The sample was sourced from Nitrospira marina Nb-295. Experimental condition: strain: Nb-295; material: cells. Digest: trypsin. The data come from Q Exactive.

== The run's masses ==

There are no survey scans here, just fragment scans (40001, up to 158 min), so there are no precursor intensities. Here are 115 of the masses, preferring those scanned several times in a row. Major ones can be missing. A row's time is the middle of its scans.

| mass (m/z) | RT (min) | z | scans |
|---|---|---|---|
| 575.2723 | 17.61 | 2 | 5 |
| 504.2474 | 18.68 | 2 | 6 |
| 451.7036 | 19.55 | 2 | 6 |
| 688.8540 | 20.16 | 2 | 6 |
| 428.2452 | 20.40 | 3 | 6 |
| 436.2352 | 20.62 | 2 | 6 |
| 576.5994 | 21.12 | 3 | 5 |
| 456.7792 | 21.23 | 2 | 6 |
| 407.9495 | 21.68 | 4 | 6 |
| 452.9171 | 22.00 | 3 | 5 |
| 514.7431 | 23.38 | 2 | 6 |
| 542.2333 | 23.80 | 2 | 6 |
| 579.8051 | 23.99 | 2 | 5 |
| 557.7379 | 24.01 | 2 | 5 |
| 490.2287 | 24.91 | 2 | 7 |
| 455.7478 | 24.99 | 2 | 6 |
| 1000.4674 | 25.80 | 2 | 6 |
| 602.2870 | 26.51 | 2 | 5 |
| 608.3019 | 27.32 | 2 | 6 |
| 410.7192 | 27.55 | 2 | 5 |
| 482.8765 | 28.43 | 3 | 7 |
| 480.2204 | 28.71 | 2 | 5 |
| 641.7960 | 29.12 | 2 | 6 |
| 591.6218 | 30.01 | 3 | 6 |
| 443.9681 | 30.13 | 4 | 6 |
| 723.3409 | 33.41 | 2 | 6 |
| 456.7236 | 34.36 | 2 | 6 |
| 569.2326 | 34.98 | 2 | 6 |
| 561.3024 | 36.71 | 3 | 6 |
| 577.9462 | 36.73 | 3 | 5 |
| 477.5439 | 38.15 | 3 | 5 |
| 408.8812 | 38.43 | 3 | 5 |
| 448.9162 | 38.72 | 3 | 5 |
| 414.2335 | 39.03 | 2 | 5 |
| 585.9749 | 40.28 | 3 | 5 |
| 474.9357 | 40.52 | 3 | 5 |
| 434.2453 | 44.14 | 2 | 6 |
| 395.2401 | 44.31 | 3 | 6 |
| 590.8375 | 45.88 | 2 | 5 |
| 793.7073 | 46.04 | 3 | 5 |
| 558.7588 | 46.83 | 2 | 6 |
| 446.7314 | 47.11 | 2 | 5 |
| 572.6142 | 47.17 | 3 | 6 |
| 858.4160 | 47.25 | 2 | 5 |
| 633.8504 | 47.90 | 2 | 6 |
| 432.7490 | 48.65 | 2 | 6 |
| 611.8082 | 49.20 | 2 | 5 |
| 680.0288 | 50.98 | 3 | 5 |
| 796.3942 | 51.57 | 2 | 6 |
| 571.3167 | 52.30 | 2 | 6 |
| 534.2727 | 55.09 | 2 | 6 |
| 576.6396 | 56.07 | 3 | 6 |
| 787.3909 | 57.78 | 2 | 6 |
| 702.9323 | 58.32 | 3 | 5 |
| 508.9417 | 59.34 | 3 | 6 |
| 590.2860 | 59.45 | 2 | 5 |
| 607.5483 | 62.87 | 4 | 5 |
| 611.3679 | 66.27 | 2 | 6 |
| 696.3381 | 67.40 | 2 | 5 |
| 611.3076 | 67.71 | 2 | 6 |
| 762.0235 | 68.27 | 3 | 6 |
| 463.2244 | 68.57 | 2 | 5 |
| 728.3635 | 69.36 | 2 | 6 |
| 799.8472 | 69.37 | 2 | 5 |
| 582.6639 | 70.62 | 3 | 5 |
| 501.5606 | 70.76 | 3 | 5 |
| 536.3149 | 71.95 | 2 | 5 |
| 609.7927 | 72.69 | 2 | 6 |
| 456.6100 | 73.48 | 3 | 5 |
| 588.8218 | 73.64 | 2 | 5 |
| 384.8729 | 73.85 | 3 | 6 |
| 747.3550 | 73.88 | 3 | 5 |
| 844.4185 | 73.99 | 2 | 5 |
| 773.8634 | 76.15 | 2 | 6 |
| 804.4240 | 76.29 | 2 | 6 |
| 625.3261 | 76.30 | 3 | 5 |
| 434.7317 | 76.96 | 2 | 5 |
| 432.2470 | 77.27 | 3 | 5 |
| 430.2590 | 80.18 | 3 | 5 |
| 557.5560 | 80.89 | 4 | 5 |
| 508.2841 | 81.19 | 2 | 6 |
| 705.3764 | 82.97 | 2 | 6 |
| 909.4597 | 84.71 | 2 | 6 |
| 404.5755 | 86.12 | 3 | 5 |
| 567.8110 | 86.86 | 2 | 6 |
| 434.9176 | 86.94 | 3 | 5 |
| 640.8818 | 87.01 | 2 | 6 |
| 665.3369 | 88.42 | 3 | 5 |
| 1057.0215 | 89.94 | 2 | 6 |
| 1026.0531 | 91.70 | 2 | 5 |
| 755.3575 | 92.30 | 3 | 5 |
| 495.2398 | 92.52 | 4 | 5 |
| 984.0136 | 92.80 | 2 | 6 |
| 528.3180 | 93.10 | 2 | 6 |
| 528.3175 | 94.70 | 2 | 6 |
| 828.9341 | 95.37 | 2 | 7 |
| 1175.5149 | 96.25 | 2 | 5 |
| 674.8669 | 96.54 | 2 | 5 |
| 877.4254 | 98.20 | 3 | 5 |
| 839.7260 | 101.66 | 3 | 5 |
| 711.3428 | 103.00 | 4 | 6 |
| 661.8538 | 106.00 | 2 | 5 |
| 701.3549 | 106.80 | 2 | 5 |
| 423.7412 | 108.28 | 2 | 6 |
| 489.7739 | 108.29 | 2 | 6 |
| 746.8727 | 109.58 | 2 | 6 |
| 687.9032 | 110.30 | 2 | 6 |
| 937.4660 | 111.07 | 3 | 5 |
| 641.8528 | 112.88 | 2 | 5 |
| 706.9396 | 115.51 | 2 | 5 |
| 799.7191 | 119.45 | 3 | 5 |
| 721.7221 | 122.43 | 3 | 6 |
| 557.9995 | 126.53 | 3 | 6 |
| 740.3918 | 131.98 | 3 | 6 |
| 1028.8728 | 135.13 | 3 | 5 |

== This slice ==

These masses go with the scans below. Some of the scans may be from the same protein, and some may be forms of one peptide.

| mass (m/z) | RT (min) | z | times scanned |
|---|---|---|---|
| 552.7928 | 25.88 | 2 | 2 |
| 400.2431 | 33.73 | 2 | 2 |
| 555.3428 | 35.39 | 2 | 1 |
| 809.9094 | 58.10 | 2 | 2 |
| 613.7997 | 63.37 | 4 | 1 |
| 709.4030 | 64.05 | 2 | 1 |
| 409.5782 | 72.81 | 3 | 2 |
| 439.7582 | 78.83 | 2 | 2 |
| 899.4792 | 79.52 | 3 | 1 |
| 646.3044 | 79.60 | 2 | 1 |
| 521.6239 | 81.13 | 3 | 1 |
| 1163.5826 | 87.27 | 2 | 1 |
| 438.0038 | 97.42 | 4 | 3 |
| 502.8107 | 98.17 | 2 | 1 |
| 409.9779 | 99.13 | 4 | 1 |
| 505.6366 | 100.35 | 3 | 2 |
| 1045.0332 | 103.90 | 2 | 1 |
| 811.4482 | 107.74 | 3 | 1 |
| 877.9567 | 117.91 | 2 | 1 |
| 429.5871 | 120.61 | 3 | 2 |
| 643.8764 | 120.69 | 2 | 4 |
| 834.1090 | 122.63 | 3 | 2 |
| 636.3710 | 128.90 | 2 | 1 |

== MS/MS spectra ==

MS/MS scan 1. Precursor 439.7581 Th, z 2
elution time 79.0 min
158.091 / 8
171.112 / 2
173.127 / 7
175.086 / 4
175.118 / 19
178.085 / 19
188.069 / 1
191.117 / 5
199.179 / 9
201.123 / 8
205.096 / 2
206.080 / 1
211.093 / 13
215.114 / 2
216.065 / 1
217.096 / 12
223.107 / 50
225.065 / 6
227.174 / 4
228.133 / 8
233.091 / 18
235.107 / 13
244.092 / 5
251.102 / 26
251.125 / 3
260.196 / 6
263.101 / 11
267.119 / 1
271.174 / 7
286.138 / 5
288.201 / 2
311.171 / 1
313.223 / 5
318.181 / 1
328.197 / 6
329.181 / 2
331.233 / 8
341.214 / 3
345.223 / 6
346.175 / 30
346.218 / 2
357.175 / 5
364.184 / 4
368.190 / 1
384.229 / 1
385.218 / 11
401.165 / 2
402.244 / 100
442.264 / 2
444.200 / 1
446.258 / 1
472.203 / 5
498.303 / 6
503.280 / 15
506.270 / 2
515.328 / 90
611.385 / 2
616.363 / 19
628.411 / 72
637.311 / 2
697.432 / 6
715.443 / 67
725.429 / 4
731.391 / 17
Putative IDs:
#1 YSLLGGLR | near certain
Protein: NADH-quinone oxidoreductase subunit H (nuoH, D8PAX2, Nitrospira defluvii)
Matched peaks: 175.12 = y1; 288.20 = y2; 345.22 = y3; 402.24 = y4; 515.33 = y5; 628.41 = y6; 715.44 = y7; 251.10 = b2; 364.18 = b3; 158.09 = y1-NH3; 271.17 = y2-NH3; 328.20 = y3-NH3; 385.22 = y4-NH3; 498.30 = y5-NH3; 611.39 = y6-NH3; 697.43 = y7-H2O; 233.09 = b2-H2O; 346.18 = b3-H2O; 223.11 = a2; 171.11 = internal LG; 173.13 = internal SL-CO; 199.18 = internal LL-CO; 201.12 = internal SL; 227.17 = internal LL; 228.13 = internal LGG

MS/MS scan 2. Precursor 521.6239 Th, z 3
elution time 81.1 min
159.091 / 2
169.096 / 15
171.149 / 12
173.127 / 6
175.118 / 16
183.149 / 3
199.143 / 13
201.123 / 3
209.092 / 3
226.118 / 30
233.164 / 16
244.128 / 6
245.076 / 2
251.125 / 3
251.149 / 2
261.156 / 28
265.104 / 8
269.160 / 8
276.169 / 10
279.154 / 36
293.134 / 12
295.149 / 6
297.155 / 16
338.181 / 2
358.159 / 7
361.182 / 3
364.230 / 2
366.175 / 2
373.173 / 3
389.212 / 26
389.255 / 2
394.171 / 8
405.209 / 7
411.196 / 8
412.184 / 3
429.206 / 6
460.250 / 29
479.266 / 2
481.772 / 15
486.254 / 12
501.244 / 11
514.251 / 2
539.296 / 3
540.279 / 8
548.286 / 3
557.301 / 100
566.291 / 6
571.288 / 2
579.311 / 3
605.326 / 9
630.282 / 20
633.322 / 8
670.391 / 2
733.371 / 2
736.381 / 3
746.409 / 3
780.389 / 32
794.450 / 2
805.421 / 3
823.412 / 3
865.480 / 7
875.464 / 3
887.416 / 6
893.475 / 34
Putative IDs:
#1 LFFKEDIIPAGANK | very likely
Protein: NADH-quinone oxidoreductase subunit H (nuoH, D8PAX2, Nitrospira defluvii)
Matched peaks: 389.21 = y4; 460.25 = y5; 557.30 = y6; 279.15 = y6++; 670.39 = y7; 261.16 = b2; 780.39 = b6; 893.48 = b7; 244.13 = y2-NH3; 540.28 = y6-NH3; 875.46 = b7-H2O; 579.31 = b10-NH3++; 233.16 = a2; 865.48 = a7; 169.10 = internal PA; 226.12 = internal PAG; 245.08 = internal ED; 276.17 = internal FK; 297.16 = internal PAGA; 358.16 = internal EDI; 373.17 = internal KED; 405.21 = internal FKE; 411.20 = internal PAGAN; 486.25 = internal KEDI

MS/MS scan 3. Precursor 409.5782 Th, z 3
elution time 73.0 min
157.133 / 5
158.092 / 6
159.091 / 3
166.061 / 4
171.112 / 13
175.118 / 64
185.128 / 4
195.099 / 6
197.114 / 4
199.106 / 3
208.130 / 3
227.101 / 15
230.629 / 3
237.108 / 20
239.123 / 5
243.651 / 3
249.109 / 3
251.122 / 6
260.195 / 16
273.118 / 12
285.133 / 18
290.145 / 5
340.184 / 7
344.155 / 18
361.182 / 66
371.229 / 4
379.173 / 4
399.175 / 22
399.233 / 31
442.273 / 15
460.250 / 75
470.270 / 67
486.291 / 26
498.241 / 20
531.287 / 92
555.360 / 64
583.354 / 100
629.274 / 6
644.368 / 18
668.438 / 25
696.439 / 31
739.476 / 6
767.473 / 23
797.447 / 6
Putative IDs:
#1 RLEALLAVADR | near certain
Protein: ATP-dependent protease subunit HslV (hslV, A0ABM8QNI6, Nitrospira defluvii)
Matched peaks: 175.12 = y1; 290.15 = y2; 361.18 = y3; 460.25 = y4; 230.63 = y4++; 531.29 = y5; 644.37 = y6; 399.23 = b3; 470.27 = b4; 583.35 = b5; 696.44 = b6; 767.47 = b7; 158.09 = y1-NH3; 273.12 = y2-NH3; 344.16 = y3-NH3; 442.27 = a4; 555.36 = a5; 668.44 = a6; 739.48 = a7; 157.13 = internal AL-CO; 171.11 = internal AV; 185.13 = internal AL

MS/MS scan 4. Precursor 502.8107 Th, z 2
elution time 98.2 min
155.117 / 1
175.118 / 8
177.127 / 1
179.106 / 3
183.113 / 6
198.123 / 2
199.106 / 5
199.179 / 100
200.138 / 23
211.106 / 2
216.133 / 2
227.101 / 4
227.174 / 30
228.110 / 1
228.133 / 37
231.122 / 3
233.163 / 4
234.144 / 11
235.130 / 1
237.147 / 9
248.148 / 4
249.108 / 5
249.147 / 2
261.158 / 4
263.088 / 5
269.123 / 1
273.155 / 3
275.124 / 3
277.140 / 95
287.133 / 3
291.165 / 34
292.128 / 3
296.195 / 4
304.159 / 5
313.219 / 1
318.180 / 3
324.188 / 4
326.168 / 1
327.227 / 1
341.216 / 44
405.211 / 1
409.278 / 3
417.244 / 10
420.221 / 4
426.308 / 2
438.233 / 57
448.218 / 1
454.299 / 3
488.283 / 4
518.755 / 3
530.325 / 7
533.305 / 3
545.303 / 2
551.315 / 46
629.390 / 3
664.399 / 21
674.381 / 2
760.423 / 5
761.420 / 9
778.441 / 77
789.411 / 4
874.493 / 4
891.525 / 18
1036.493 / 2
Putative IDs:
#1 LLNLIFGSK | near certain
Protein: Protein translocase subunit SecA (secA, A0A0K2G7Q5, Nitrospira moscoviensis)
Matched peaks: 234.14 = y2; 291.17 = y3; 438.23 = y4; 551.32 = y5; 664.40 = y6; 778.44 = y7; 891.53 = y8; 227.17 = b2; 341.22 = b3; 454.30 = b4; 216.13 = y2-H2O; 273.16 = y3-H2O; 420.22 = y4-H2O; 211.11 = y4-NH3++; 533.31 = y5-H2O; 761.42 = y7-NH3; 874.49 = y8-NH3; 324.19 = b3-NH3; 199.18 = a2; 313.22 = a3; 426.31 = a4; 200.14 = internal LN-CO; 228.13 = internal LN; 233.16 = internal IF-CO; 261.16 = internal IF; 292.13 = internal FGS; 318.18 = internal IFG; 405.21 = internal IFGS; 488.28 = internal NLIF

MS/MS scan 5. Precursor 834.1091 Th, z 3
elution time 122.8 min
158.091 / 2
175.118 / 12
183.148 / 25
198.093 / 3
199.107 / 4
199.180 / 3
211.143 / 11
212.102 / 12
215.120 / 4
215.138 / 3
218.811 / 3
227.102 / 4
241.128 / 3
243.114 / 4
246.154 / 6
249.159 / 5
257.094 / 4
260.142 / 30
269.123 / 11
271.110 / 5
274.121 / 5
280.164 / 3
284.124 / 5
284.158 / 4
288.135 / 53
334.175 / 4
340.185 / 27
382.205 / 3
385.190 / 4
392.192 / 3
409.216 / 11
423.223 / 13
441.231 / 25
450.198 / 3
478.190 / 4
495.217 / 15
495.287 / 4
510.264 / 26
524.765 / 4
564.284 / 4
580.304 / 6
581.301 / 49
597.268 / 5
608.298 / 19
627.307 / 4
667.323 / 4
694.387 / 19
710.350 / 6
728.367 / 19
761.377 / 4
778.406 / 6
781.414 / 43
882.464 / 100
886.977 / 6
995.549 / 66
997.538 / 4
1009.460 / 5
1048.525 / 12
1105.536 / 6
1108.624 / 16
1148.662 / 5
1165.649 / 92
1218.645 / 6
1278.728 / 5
Putative IDs:
#1 IC(pam)PIETPEGPNIGLITSLATYAR | likely
Protein: DNA-directed RNA polymerase subunit beta (rpoB, A0A0K2GAJ6, Nitrospira moscoviensis), if the peptide is right
Matched peaks: 175.12 = y1; 246.15 = y2; 409.22 = y3; 510.26 = y4; 581.30 = y5; 694.39 = y6; 781.41 = y7; 882.46 = y8; 995.55 = y9; 1108.62 = y10; 1165.65 = y11; 1278.73 = y12; 886.98 = y17++; 288.14 = b2; 385.19 = b3; 627.31 = b5; 728.37 = b6; 158.09 = y1-NH3; 392.19 = y3-NH3; 382.21 = y7-H2O++; 710.35 = b6-H2O; 260.14 = a2; 183.15 = internal PI-CO; 199.11 = internal TP; 211.14 = internal PI; 212.10 = internal PN; 215.14 = internal IT; 227.10 = internal PE; 269.12 = internal GPN; 284.12 = internal PEG; 340.19 = internal PIE; 441.23 = internal PIET; 495.22 = internal PEGPN; 495.29 = internal PNIGL; 608.30 = internal PEGPNI; 667.32 = internal PIETPE

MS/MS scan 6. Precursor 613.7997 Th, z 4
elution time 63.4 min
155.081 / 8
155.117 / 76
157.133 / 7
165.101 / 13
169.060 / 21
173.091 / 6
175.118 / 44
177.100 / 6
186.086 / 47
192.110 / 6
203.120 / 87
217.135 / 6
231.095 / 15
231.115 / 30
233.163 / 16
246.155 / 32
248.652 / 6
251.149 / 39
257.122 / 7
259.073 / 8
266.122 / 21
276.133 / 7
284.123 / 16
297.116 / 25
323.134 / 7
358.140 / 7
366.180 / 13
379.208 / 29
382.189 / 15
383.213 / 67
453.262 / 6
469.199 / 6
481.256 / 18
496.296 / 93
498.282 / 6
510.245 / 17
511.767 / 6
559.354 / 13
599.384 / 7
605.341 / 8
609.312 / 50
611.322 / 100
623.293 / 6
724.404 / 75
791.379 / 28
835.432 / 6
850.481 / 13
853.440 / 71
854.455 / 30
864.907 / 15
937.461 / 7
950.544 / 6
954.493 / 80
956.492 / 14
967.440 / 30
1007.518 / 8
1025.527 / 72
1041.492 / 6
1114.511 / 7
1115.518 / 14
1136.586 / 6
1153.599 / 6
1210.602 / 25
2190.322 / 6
Putative IDs:
#1 VMIHQPM(ox)GGFQGQATEIDIHAR | near certain
Protein: ATP-dependent Clp protease proteolytic subunit (clpP, D8P9Y3, Nitrospira defluvii)
Matched peaks: 175.12 = y1; 246.16 = y2; 383.21 = y3; 192.11 = y3++; 496.30 = y4; 248.65 = y4++; 611.32 = y5; 724.40 = y6; 853.44 = y7; 954.49 = y8; 1025.53 = y9; 1153.60 = y10; 1210.60 = y11; 231.12 = b2; 481.26 = b4; 609.31 = b5; 967.44 = b9; 1114.51 = b10; 835.43 = y7-H2O; 937.46 = y8-NH3; 1007.52 = y9-H2O; 203.12 = a2; 453.26 = a4; 155.08 = internal AT-H2O; 173.09 = internal AT; 186.09 = internal QG; 231.10 = internal TE; 251.15 = internal IH; 257.12 = internal GQA; 266.12 = internal HQ; 276.13 = internal FQ; 379.21 = internal IHQ; 382.19 = internal MIH; 510.25 = internal MIHQ

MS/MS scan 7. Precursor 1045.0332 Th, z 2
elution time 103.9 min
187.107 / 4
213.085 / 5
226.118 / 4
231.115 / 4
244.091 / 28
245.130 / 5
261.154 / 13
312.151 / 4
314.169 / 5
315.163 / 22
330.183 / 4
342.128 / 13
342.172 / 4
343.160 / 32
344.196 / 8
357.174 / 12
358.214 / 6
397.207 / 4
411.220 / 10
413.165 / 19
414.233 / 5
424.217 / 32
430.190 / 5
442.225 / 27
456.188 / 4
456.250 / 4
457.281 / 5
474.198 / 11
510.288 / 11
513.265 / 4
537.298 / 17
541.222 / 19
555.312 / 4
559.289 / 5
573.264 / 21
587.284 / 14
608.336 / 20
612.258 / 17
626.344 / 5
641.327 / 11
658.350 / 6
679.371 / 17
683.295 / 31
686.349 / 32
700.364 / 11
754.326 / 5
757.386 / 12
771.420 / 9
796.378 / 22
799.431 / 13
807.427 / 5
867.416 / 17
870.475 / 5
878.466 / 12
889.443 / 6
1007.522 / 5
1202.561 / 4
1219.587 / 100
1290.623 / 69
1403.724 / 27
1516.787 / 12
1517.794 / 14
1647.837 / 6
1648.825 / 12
Putative IDs: no peptide assigned

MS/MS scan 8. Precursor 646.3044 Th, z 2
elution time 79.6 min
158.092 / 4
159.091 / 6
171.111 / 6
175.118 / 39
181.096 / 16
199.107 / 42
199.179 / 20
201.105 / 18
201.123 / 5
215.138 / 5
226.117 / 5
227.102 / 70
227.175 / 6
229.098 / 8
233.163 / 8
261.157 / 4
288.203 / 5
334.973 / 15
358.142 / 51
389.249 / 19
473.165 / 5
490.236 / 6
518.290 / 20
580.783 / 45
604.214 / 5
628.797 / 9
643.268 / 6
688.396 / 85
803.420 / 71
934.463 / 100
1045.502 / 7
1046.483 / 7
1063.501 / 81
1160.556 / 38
Putative IDs:
#1 MPEMDGLETLR | near certain
Protein: Nitrogen assimilation regulatory protein NtrX (ntrX, A0A0K2G9K9, Nitrospira moscoviensis)
Matched peaks: 175.12 = y1; 288.20 = y2; 389.25 = y3; 518.29 = y4; 688.40 = y6; 803.42 = y7; 934.46 = y8; 1063.50 = y9; 1160.56 = y10; 580.78 = y10++; 229.10 = b2; 358.14 = b3; 604.21 = b5; 158.09 = y1-NH3; 1045.50 = y9-H2O; 1046.48 = y9-NH3; 201.11 = a2; 171.11 = internal GL; 199.11 = internal PE-CO; 215.14 = internal TL; 227.10 = internal PE; 473.17 = internal PEMD

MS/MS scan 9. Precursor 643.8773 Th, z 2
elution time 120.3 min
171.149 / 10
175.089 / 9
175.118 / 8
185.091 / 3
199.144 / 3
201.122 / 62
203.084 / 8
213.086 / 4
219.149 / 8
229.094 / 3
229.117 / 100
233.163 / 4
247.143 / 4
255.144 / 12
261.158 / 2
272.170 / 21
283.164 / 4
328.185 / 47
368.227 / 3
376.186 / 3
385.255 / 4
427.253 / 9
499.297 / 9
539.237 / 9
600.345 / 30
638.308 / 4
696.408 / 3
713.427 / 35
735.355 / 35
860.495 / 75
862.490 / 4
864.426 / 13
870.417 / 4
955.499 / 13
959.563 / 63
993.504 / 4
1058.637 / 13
Putative IDs:
#1 DLVVFLTNLPR | near certain
Protein: CBS domain-containing protein (NITMOv2_1775, A0A0K2GB69, Nitrospira moscoviensis)
Matched peaks: 175.12 = y1; 272.17 = y2; 385.26 = y3; 499.30 = y4; 600.35 = y5; 713.43 = y6; 860.50 = y7; 959.56 = y8; 1058.64 = y9; 229.12 = b2; 328.19 = b3; 427.25 = b4; 255.14 = y2-NH3; 368.23 = y3-NH3; 696.41 = y6-NH3; 201.12 = a2; 171.15 = internal VV-CO; 199.14 = internal VV; 219.15 = internal VF-CO; 233.16 = internal FL-CO; 247.14 = internal VF; 261.16 = internal FL

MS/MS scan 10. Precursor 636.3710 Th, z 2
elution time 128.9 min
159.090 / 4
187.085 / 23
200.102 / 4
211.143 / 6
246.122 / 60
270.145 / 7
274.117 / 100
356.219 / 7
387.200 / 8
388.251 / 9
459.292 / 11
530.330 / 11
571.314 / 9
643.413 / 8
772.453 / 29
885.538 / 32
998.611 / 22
Putative IDs: none found

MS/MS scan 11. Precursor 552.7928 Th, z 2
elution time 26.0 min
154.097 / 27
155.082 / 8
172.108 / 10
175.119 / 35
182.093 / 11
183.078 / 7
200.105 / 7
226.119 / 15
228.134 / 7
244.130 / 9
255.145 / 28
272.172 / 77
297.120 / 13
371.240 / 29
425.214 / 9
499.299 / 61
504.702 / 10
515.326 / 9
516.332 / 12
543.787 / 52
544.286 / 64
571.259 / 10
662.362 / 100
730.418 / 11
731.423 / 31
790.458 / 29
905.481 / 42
Putative IDs:
#1 QADKYQVPR | near certain
Protein: a variant or close relative of Elongation factor G (fusA, A0A0K2G9I2, Nitrospira moscoviensis)
Matched peaks: 175.12 = y1; 272.17 = y2; 371.24 = y3; 499.30 = y4; 662.36 = y5; 790.46 = y6; 905.48 = y7; 200.11 = b2; 255.15 = y2-NH3; 182.09 = b2-H2O; 183.08 = b2-NH3; 297.12 = b3-H2O; 425.21 = b4-H2O; 172.11 = a2; 543.79 = precursor-H2O++; 544.29 = precursor-NH3++; 228.13 = internal QV; 244.13 = internal DK

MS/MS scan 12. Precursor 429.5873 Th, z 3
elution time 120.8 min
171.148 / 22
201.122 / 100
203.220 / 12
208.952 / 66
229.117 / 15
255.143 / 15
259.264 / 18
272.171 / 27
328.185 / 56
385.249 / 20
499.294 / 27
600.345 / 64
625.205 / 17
Same neutral mass as scan 9, in a different charge state. Recurring here: that scan's b2, b3, y2, y3, y4 and y5.
Putative IDs:
#1 DLVVFLTNLPR | near certain
Protein: CBS domain-containing protein (NITMOv2_1775, A0A0K2GB69, Nitrospira moscoviensis)
Matched peaks: 272.17 = y2; 385.25 = y3; 499.29 = y4; 600.35 = y5; 229.12 = b2; 328.19 = b3; 255.14 = y2-NH3; 201.12 = a2

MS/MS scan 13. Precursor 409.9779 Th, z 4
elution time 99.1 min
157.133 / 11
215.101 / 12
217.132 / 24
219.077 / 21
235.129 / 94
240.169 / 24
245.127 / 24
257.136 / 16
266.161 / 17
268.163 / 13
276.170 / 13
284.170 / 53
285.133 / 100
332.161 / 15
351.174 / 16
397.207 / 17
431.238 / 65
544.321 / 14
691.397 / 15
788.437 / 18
Putative IDs:
#1 M(ox)ALELFKPFIFHK | near certain
Protein: DNA-directed RNA polymerase subunit beta' (rpoC, D8PCU5, Nitrospira defluvii)
Matched peaks: 284.17 = y2; 431.24 = y3; 544.32 = y4; 691.40 = y5; 788.44 = y6; 219.08 = b2; 332.16 = b3; 266.16 = y2-H2O; 268.16 = b3-CH4SO; 397.21 = b4-CH4SO

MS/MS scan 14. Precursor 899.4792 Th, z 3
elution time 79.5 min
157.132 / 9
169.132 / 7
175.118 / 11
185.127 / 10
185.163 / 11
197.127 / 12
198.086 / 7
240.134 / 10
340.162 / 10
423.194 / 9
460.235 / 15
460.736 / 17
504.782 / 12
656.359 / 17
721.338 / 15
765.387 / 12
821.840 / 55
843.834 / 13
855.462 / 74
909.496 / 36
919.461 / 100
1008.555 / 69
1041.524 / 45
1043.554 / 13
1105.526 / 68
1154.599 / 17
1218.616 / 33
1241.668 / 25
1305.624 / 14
Putative IDs:
#1 LVEKGEPVGVIAAQSIGEPGTQLTM(ox)R | very likely
Protein: DNA-directed RNA polymerase subunit beta' (rpoC, D8PCU5, Nitrospira defluvii)
Matched peaks: 175.12 = y1; 423.19 = y3; 765.39 = y6; 919.46 = y8; 460.24 = y8++; 1105.53 = y10; 1218.62 = y11; 1305.62 = y12; 656.36 = b6; 909.50 = b9; 1008.56 = b10; 504.78 = b10++; 855.46 = y8-CH4SO; 1041.52 = y10-CH4SO; 185.16 = a2; 157.13 = internal IA-CO; 169.13 = internal PV-CO; 185.13 = internal IA; 197.13 = internal PV

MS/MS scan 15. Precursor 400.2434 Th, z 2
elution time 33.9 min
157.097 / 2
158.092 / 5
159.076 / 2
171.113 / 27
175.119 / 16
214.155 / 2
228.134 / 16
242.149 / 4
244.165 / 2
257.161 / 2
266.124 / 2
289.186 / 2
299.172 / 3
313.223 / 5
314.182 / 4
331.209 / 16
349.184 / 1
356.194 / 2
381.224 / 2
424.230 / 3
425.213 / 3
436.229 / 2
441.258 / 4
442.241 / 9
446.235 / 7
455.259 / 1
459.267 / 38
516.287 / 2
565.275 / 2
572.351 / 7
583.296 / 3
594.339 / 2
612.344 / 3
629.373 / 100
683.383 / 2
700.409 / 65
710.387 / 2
Putative IDs: unassigned

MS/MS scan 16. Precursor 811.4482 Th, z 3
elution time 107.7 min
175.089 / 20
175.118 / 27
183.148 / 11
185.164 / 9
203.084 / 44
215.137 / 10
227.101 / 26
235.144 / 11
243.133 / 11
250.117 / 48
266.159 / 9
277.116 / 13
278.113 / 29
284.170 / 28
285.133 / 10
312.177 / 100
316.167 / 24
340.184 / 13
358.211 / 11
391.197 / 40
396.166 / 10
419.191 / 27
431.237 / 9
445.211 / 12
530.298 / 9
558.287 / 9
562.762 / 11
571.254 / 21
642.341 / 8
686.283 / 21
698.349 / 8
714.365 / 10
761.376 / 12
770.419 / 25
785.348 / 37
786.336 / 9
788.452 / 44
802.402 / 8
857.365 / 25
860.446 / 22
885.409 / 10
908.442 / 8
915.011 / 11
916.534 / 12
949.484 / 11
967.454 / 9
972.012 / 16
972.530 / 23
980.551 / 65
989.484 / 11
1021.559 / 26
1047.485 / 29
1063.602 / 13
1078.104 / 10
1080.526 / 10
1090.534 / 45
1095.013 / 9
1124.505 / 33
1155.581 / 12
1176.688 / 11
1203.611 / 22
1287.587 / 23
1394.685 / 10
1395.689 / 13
Putative IDs:
#1 NYLVDLGKTEAILPIQEQIPR with a sodium ion in place of a proton (+21.982 Da) (unlocalised) | toss-up
Protein: Transcription termination/antitermination protein NusA (nusA, A0A0K2GIS2, Nitrospira moscoviensis), if the peptide is right
Matched peaks: 175.12 = y1; 770.42 = y6; 980.55 = y8; 1021.56 = y18++; 1078.10 = y19++; 278.11 = b2; 391.20 = b3; 1155.58 = b10; 908.44 = b8-NH3; 250.12 = a2

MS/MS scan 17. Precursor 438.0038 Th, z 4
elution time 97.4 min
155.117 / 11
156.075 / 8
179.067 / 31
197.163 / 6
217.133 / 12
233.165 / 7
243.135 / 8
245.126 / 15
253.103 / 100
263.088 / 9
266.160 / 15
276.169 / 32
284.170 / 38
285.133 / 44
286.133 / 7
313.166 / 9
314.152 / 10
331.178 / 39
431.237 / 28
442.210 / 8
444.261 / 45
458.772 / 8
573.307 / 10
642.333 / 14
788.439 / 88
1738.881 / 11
Compared with scan 13, this peptide measures about 112.10 Da heavier. Shared peaks include that scan's y2, y3 and y6. Moved by the same mass: scan 13's b2 to 331.18 (b3 here), b3 to 444.26 (b4 here).
Putative IDs:
#1 KMALELFKPFIFHK | near certain
Protein: DNA-directed RNA polymerase subunit beta' (rpoC, D8PCU5, Nitrospira defluvii)
Matched peaks: 284.17 = y2; 431.24 = y3; 788.44 = y6; 458.77 = y7++; 331.18 = b3; 444.26 = b4; 573.31 = b5; 266.16 = y2-H2O; 313.17 = b3-H2O; 314.15 = b3-NH3; 217.13 = internal PF-CO; 245.13 = internal PF; 276.17 = internal FK; 285.13 = internal FH; 642.33 = internal PFIFH

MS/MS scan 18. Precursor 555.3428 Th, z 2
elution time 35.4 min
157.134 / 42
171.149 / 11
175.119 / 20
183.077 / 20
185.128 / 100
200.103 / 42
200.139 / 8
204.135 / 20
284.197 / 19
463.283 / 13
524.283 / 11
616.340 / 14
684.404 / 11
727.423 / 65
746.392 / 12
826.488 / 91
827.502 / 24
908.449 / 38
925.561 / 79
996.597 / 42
Putative IDs:
#1 IAVVGRPNVGK | very likely
Protein: GTPase Der (der, A0A0K2GJ36, Nitrospira moscoviensis)
Matched peaks: 204.14 = y2; 727.42 = y7; 826.49 = y8; 925.56 = y9; 463.28 = y9++; 996.60 = y10; 185.13 = b2; 284.20 = b3; 157.13 = a2

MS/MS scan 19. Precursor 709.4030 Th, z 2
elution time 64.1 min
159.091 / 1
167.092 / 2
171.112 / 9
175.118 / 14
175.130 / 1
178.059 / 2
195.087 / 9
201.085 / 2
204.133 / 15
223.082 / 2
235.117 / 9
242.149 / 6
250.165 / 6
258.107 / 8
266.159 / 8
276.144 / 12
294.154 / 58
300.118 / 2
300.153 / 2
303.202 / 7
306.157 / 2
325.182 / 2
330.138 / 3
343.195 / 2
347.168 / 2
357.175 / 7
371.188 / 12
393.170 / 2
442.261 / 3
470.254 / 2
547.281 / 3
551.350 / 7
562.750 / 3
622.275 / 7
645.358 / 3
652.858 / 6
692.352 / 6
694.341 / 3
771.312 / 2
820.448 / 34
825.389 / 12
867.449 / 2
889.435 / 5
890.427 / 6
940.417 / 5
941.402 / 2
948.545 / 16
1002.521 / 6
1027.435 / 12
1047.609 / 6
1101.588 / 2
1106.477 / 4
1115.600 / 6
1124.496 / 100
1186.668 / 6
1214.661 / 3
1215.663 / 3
Putative IDs:
#1 IGAEVKPGDILVGK + a sodium ion in place of a proton (+21.982 Da) (site open) | very likely
Protein: DNA-directed RNA polymerase subunit beta (rpoB, A0A0K2GAJ6, Nitrospira moscoviensis)
Matched peaks: 204.13 = y2; 303.20 = y3; 820.45 = y8; 948.55 = y9; 1047.61 = y10; 652.86 = y13++; 171.11 = b2; 242.15 = b3; 371.19 = b4; 470.25 = b5; 889.44 = b9; 1002.52 = b10; 1115.60 = b11; 1214.66 = b12; 343.20 = a4; 442.26 = a5; 1186.67 = a12; 258.11 = internal GAE; 300.15 = internal AEV; 357.18 = internal GAEV; 1215.66 = b12 M+1

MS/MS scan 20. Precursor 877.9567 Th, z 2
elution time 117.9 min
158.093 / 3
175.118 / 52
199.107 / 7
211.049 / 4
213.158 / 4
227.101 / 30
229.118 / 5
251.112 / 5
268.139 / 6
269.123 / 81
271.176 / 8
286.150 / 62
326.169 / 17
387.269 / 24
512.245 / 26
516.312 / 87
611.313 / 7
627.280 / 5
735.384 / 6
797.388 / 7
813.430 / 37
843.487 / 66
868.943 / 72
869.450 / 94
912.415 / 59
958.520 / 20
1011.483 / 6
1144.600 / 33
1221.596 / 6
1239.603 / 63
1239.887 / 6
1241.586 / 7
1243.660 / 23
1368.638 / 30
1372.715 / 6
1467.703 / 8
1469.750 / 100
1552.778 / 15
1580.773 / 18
Putative IDs:
#1 ERPEVWDVLDEVIR | near certain
Protein: DNA-directed RNA polymerase subunit beta' (rpoC, D8PCU5, Nitrospira defluvii)
Matched peaks: 175.12 = y1; 387.27 = y3; 516.31 = y4; 843.49 = y7; 958.52 = y8; 1144.60 = y9; 1243.66 = y10; 1372.72 = y11; 1469.75 = y12; 735.38 = y12++; 813.43 = y13++; 286.15 = b2; 512.25 = b4; 611.31 = b5; 797.39 = b6; 912.42 = b7; 1011.48 = b8; 1239.60 = b10; 1368.64 = b11; 1467.70 = b12; 1580.77 = b13; 158.09 = y1-NH3; 271.18 = y2-NH3; 268.14 = b2-H2O; 269.12 = b2-NH3; 1221.60 = b10-H2O; 868.94 = precursor-H2O++; 869.45 = precursor-NH3++; 199.11 = internal PE-CO; 213.16 = internal VL; 227.10 = internal PE; 229.12 = internal EV; 326.17 = internal PEV

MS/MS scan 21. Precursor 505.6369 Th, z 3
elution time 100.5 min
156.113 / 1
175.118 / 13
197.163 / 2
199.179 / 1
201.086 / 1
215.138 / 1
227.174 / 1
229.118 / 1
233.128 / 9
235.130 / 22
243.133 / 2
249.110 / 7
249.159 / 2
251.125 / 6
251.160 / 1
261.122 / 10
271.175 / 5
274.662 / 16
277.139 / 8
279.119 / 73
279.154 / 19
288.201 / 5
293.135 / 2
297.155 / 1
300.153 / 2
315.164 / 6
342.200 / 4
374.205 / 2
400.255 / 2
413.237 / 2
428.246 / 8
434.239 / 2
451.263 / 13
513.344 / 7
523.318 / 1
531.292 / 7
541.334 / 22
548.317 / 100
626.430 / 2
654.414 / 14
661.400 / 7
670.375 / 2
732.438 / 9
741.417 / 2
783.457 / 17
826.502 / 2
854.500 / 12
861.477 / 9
Putative IDs: no confident match

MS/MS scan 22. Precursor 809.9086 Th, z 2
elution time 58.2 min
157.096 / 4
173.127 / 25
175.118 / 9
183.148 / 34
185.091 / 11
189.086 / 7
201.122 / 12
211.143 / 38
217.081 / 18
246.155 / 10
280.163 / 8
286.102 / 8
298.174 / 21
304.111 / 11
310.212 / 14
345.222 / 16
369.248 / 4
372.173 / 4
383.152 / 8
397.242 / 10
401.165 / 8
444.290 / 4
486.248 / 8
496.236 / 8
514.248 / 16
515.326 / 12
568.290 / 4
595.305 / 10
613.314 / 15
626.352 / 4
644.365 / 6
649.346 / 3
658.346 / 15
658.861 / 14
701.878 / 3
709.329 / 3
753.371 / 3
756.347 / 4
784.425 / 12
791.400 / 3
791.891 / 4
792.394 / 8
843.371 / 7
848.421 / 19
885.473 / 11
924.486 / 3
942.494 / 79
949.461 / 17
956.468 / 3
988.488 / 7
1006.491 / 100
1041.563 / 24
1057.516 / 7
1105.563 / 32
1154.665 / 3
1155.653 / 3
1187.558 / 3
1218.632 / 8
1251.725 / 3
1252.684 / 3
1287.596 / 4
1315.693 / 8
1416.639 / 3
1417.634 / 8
Putative IDs: no confident match

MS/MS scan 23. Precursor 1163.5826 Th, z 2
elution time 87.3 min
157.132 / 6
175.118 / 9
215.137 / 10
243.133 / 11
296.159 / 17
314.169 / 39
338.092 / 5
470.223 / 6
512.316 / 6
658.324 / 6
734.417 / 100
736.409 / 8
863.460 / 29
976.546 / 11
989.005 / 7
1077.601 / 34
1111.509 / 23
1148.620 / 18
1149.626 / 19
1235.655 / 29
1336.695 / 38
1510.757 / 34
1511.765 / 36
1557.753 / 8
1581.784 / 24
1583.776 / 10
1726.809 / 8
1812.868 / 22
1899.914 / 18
Putative IDs:
#1 EIALSSGSAC(pam)TSATLEPSYVLR | very likely
Protein: Cysteine desulfurase IscS (iscS, A0ABM8QWA2, Nitrospira defluvii)
Matched peaks: 175.12 = y1; 734.42 = y6; 863.46 = y7; 976.55 = y8; 1077.60 = y9; 1148.62 = y10; 1235.66 = y11; 1336.70 = y12; 1510.76 = y13; 1581.78 = y14; 1812.87 = y17; 1899.91 = y18; 243.13 = b2; 314.17 = b3; 296.16 = b3-H2O; 215.14 = a2; 1149.63 = y10 M+1; 1511.77 = y13 M+1

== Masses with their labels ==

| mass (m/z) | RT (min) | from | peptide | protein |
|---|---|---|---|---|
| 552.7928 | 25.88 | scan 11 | QADKYQVPR | a variant or close relative of fusA |
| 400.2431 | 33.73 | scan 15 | unknown | - |
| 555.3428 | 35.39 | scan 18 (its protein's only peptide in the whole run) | IAVVGRPNVGK | der (rests on one peptide) |
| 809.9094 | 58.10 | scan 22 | unknown | - |
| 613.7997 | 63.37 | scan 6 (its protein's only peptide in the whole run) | VMIHQPM(ox)GGFQGQATEIDIHAR | clpP (rests on one peptide) |
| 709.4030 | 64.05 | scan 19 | IGAEVKPGDILVGK, carrying a sodium ion in place of a proton (+21.982 Da) at an undetermined site | rpoB |
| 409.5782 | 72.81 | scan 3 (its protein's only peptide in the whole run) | RLEALLAVADR | hslV (rests on one peptide) |
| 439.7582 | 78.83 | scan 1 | YSLLGGLR | nuoH |
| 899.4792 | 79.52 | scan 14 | LVEKGEPVGVIAAQSIGEPGTQLTM(ox)R | rpoC |
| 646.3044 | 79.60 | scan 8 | MPEMDGLETLR | ntrX |
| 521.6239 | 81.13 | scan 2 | LFFKEDIIPAGANK | nuoH |
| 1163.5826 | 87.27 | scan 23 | EIALSSGSAC(pam)TSATLEPSYVLR | iscS |
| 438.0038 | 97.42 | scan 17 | KMALELFKPFIFHK | rpoC |
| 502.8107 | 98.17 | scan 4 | LLNLIFGSK | secA |
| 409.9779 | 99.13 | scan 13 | M(ox)ALELFKPFIFHK | rpoC |
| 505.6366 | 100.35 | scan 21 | unknown | - |
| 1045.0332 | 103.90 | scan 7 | unknown | - |
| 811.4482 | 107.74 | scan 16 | NYLVDLGKTEAILPIQEQIPR + a sodium ion in place of a proton (+21.982 Da) (site open) (only a guess) | nusA, if the peptide is right |
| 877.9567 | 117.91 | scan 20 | ERPEVWDVLDEVIR | rpoC |
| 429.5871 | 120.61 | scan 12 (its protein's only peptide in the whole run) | DLVVFLTNLPR | CBS domain-containing protein (A0A0K2GB69) (rests on one peptide) |
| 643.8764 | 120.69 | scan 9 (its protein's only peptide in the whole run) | DLVVFLTNLPR | CBS domain-containing protein (A0A0K2GB69) (rests on one peptide) |
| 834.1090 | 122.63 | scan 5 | IC(pam)PIETPEGPNIGLITSLATYAR (uncertain) | rpoB, if the peptide is right |
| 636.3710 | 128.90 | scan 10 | unknown | - |

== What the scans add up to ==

- Scans 1 and 2: 2 peptides of NADH-quinone oxidoreductase subunit H (nuoH, D8PAX2, Nitrospira defluvii). These scans cover residues 63-76 and 149-156 of its 355 residues.
- Scans 13, 14, 17 and 20: 4 peptides of DNA-directed RNA polymerase subunit beta' (rpoC, D8PCU5, Nitrospira defluvii). These scans cover residues 372-385, 405-418 and 890-915 of its 1396 residues.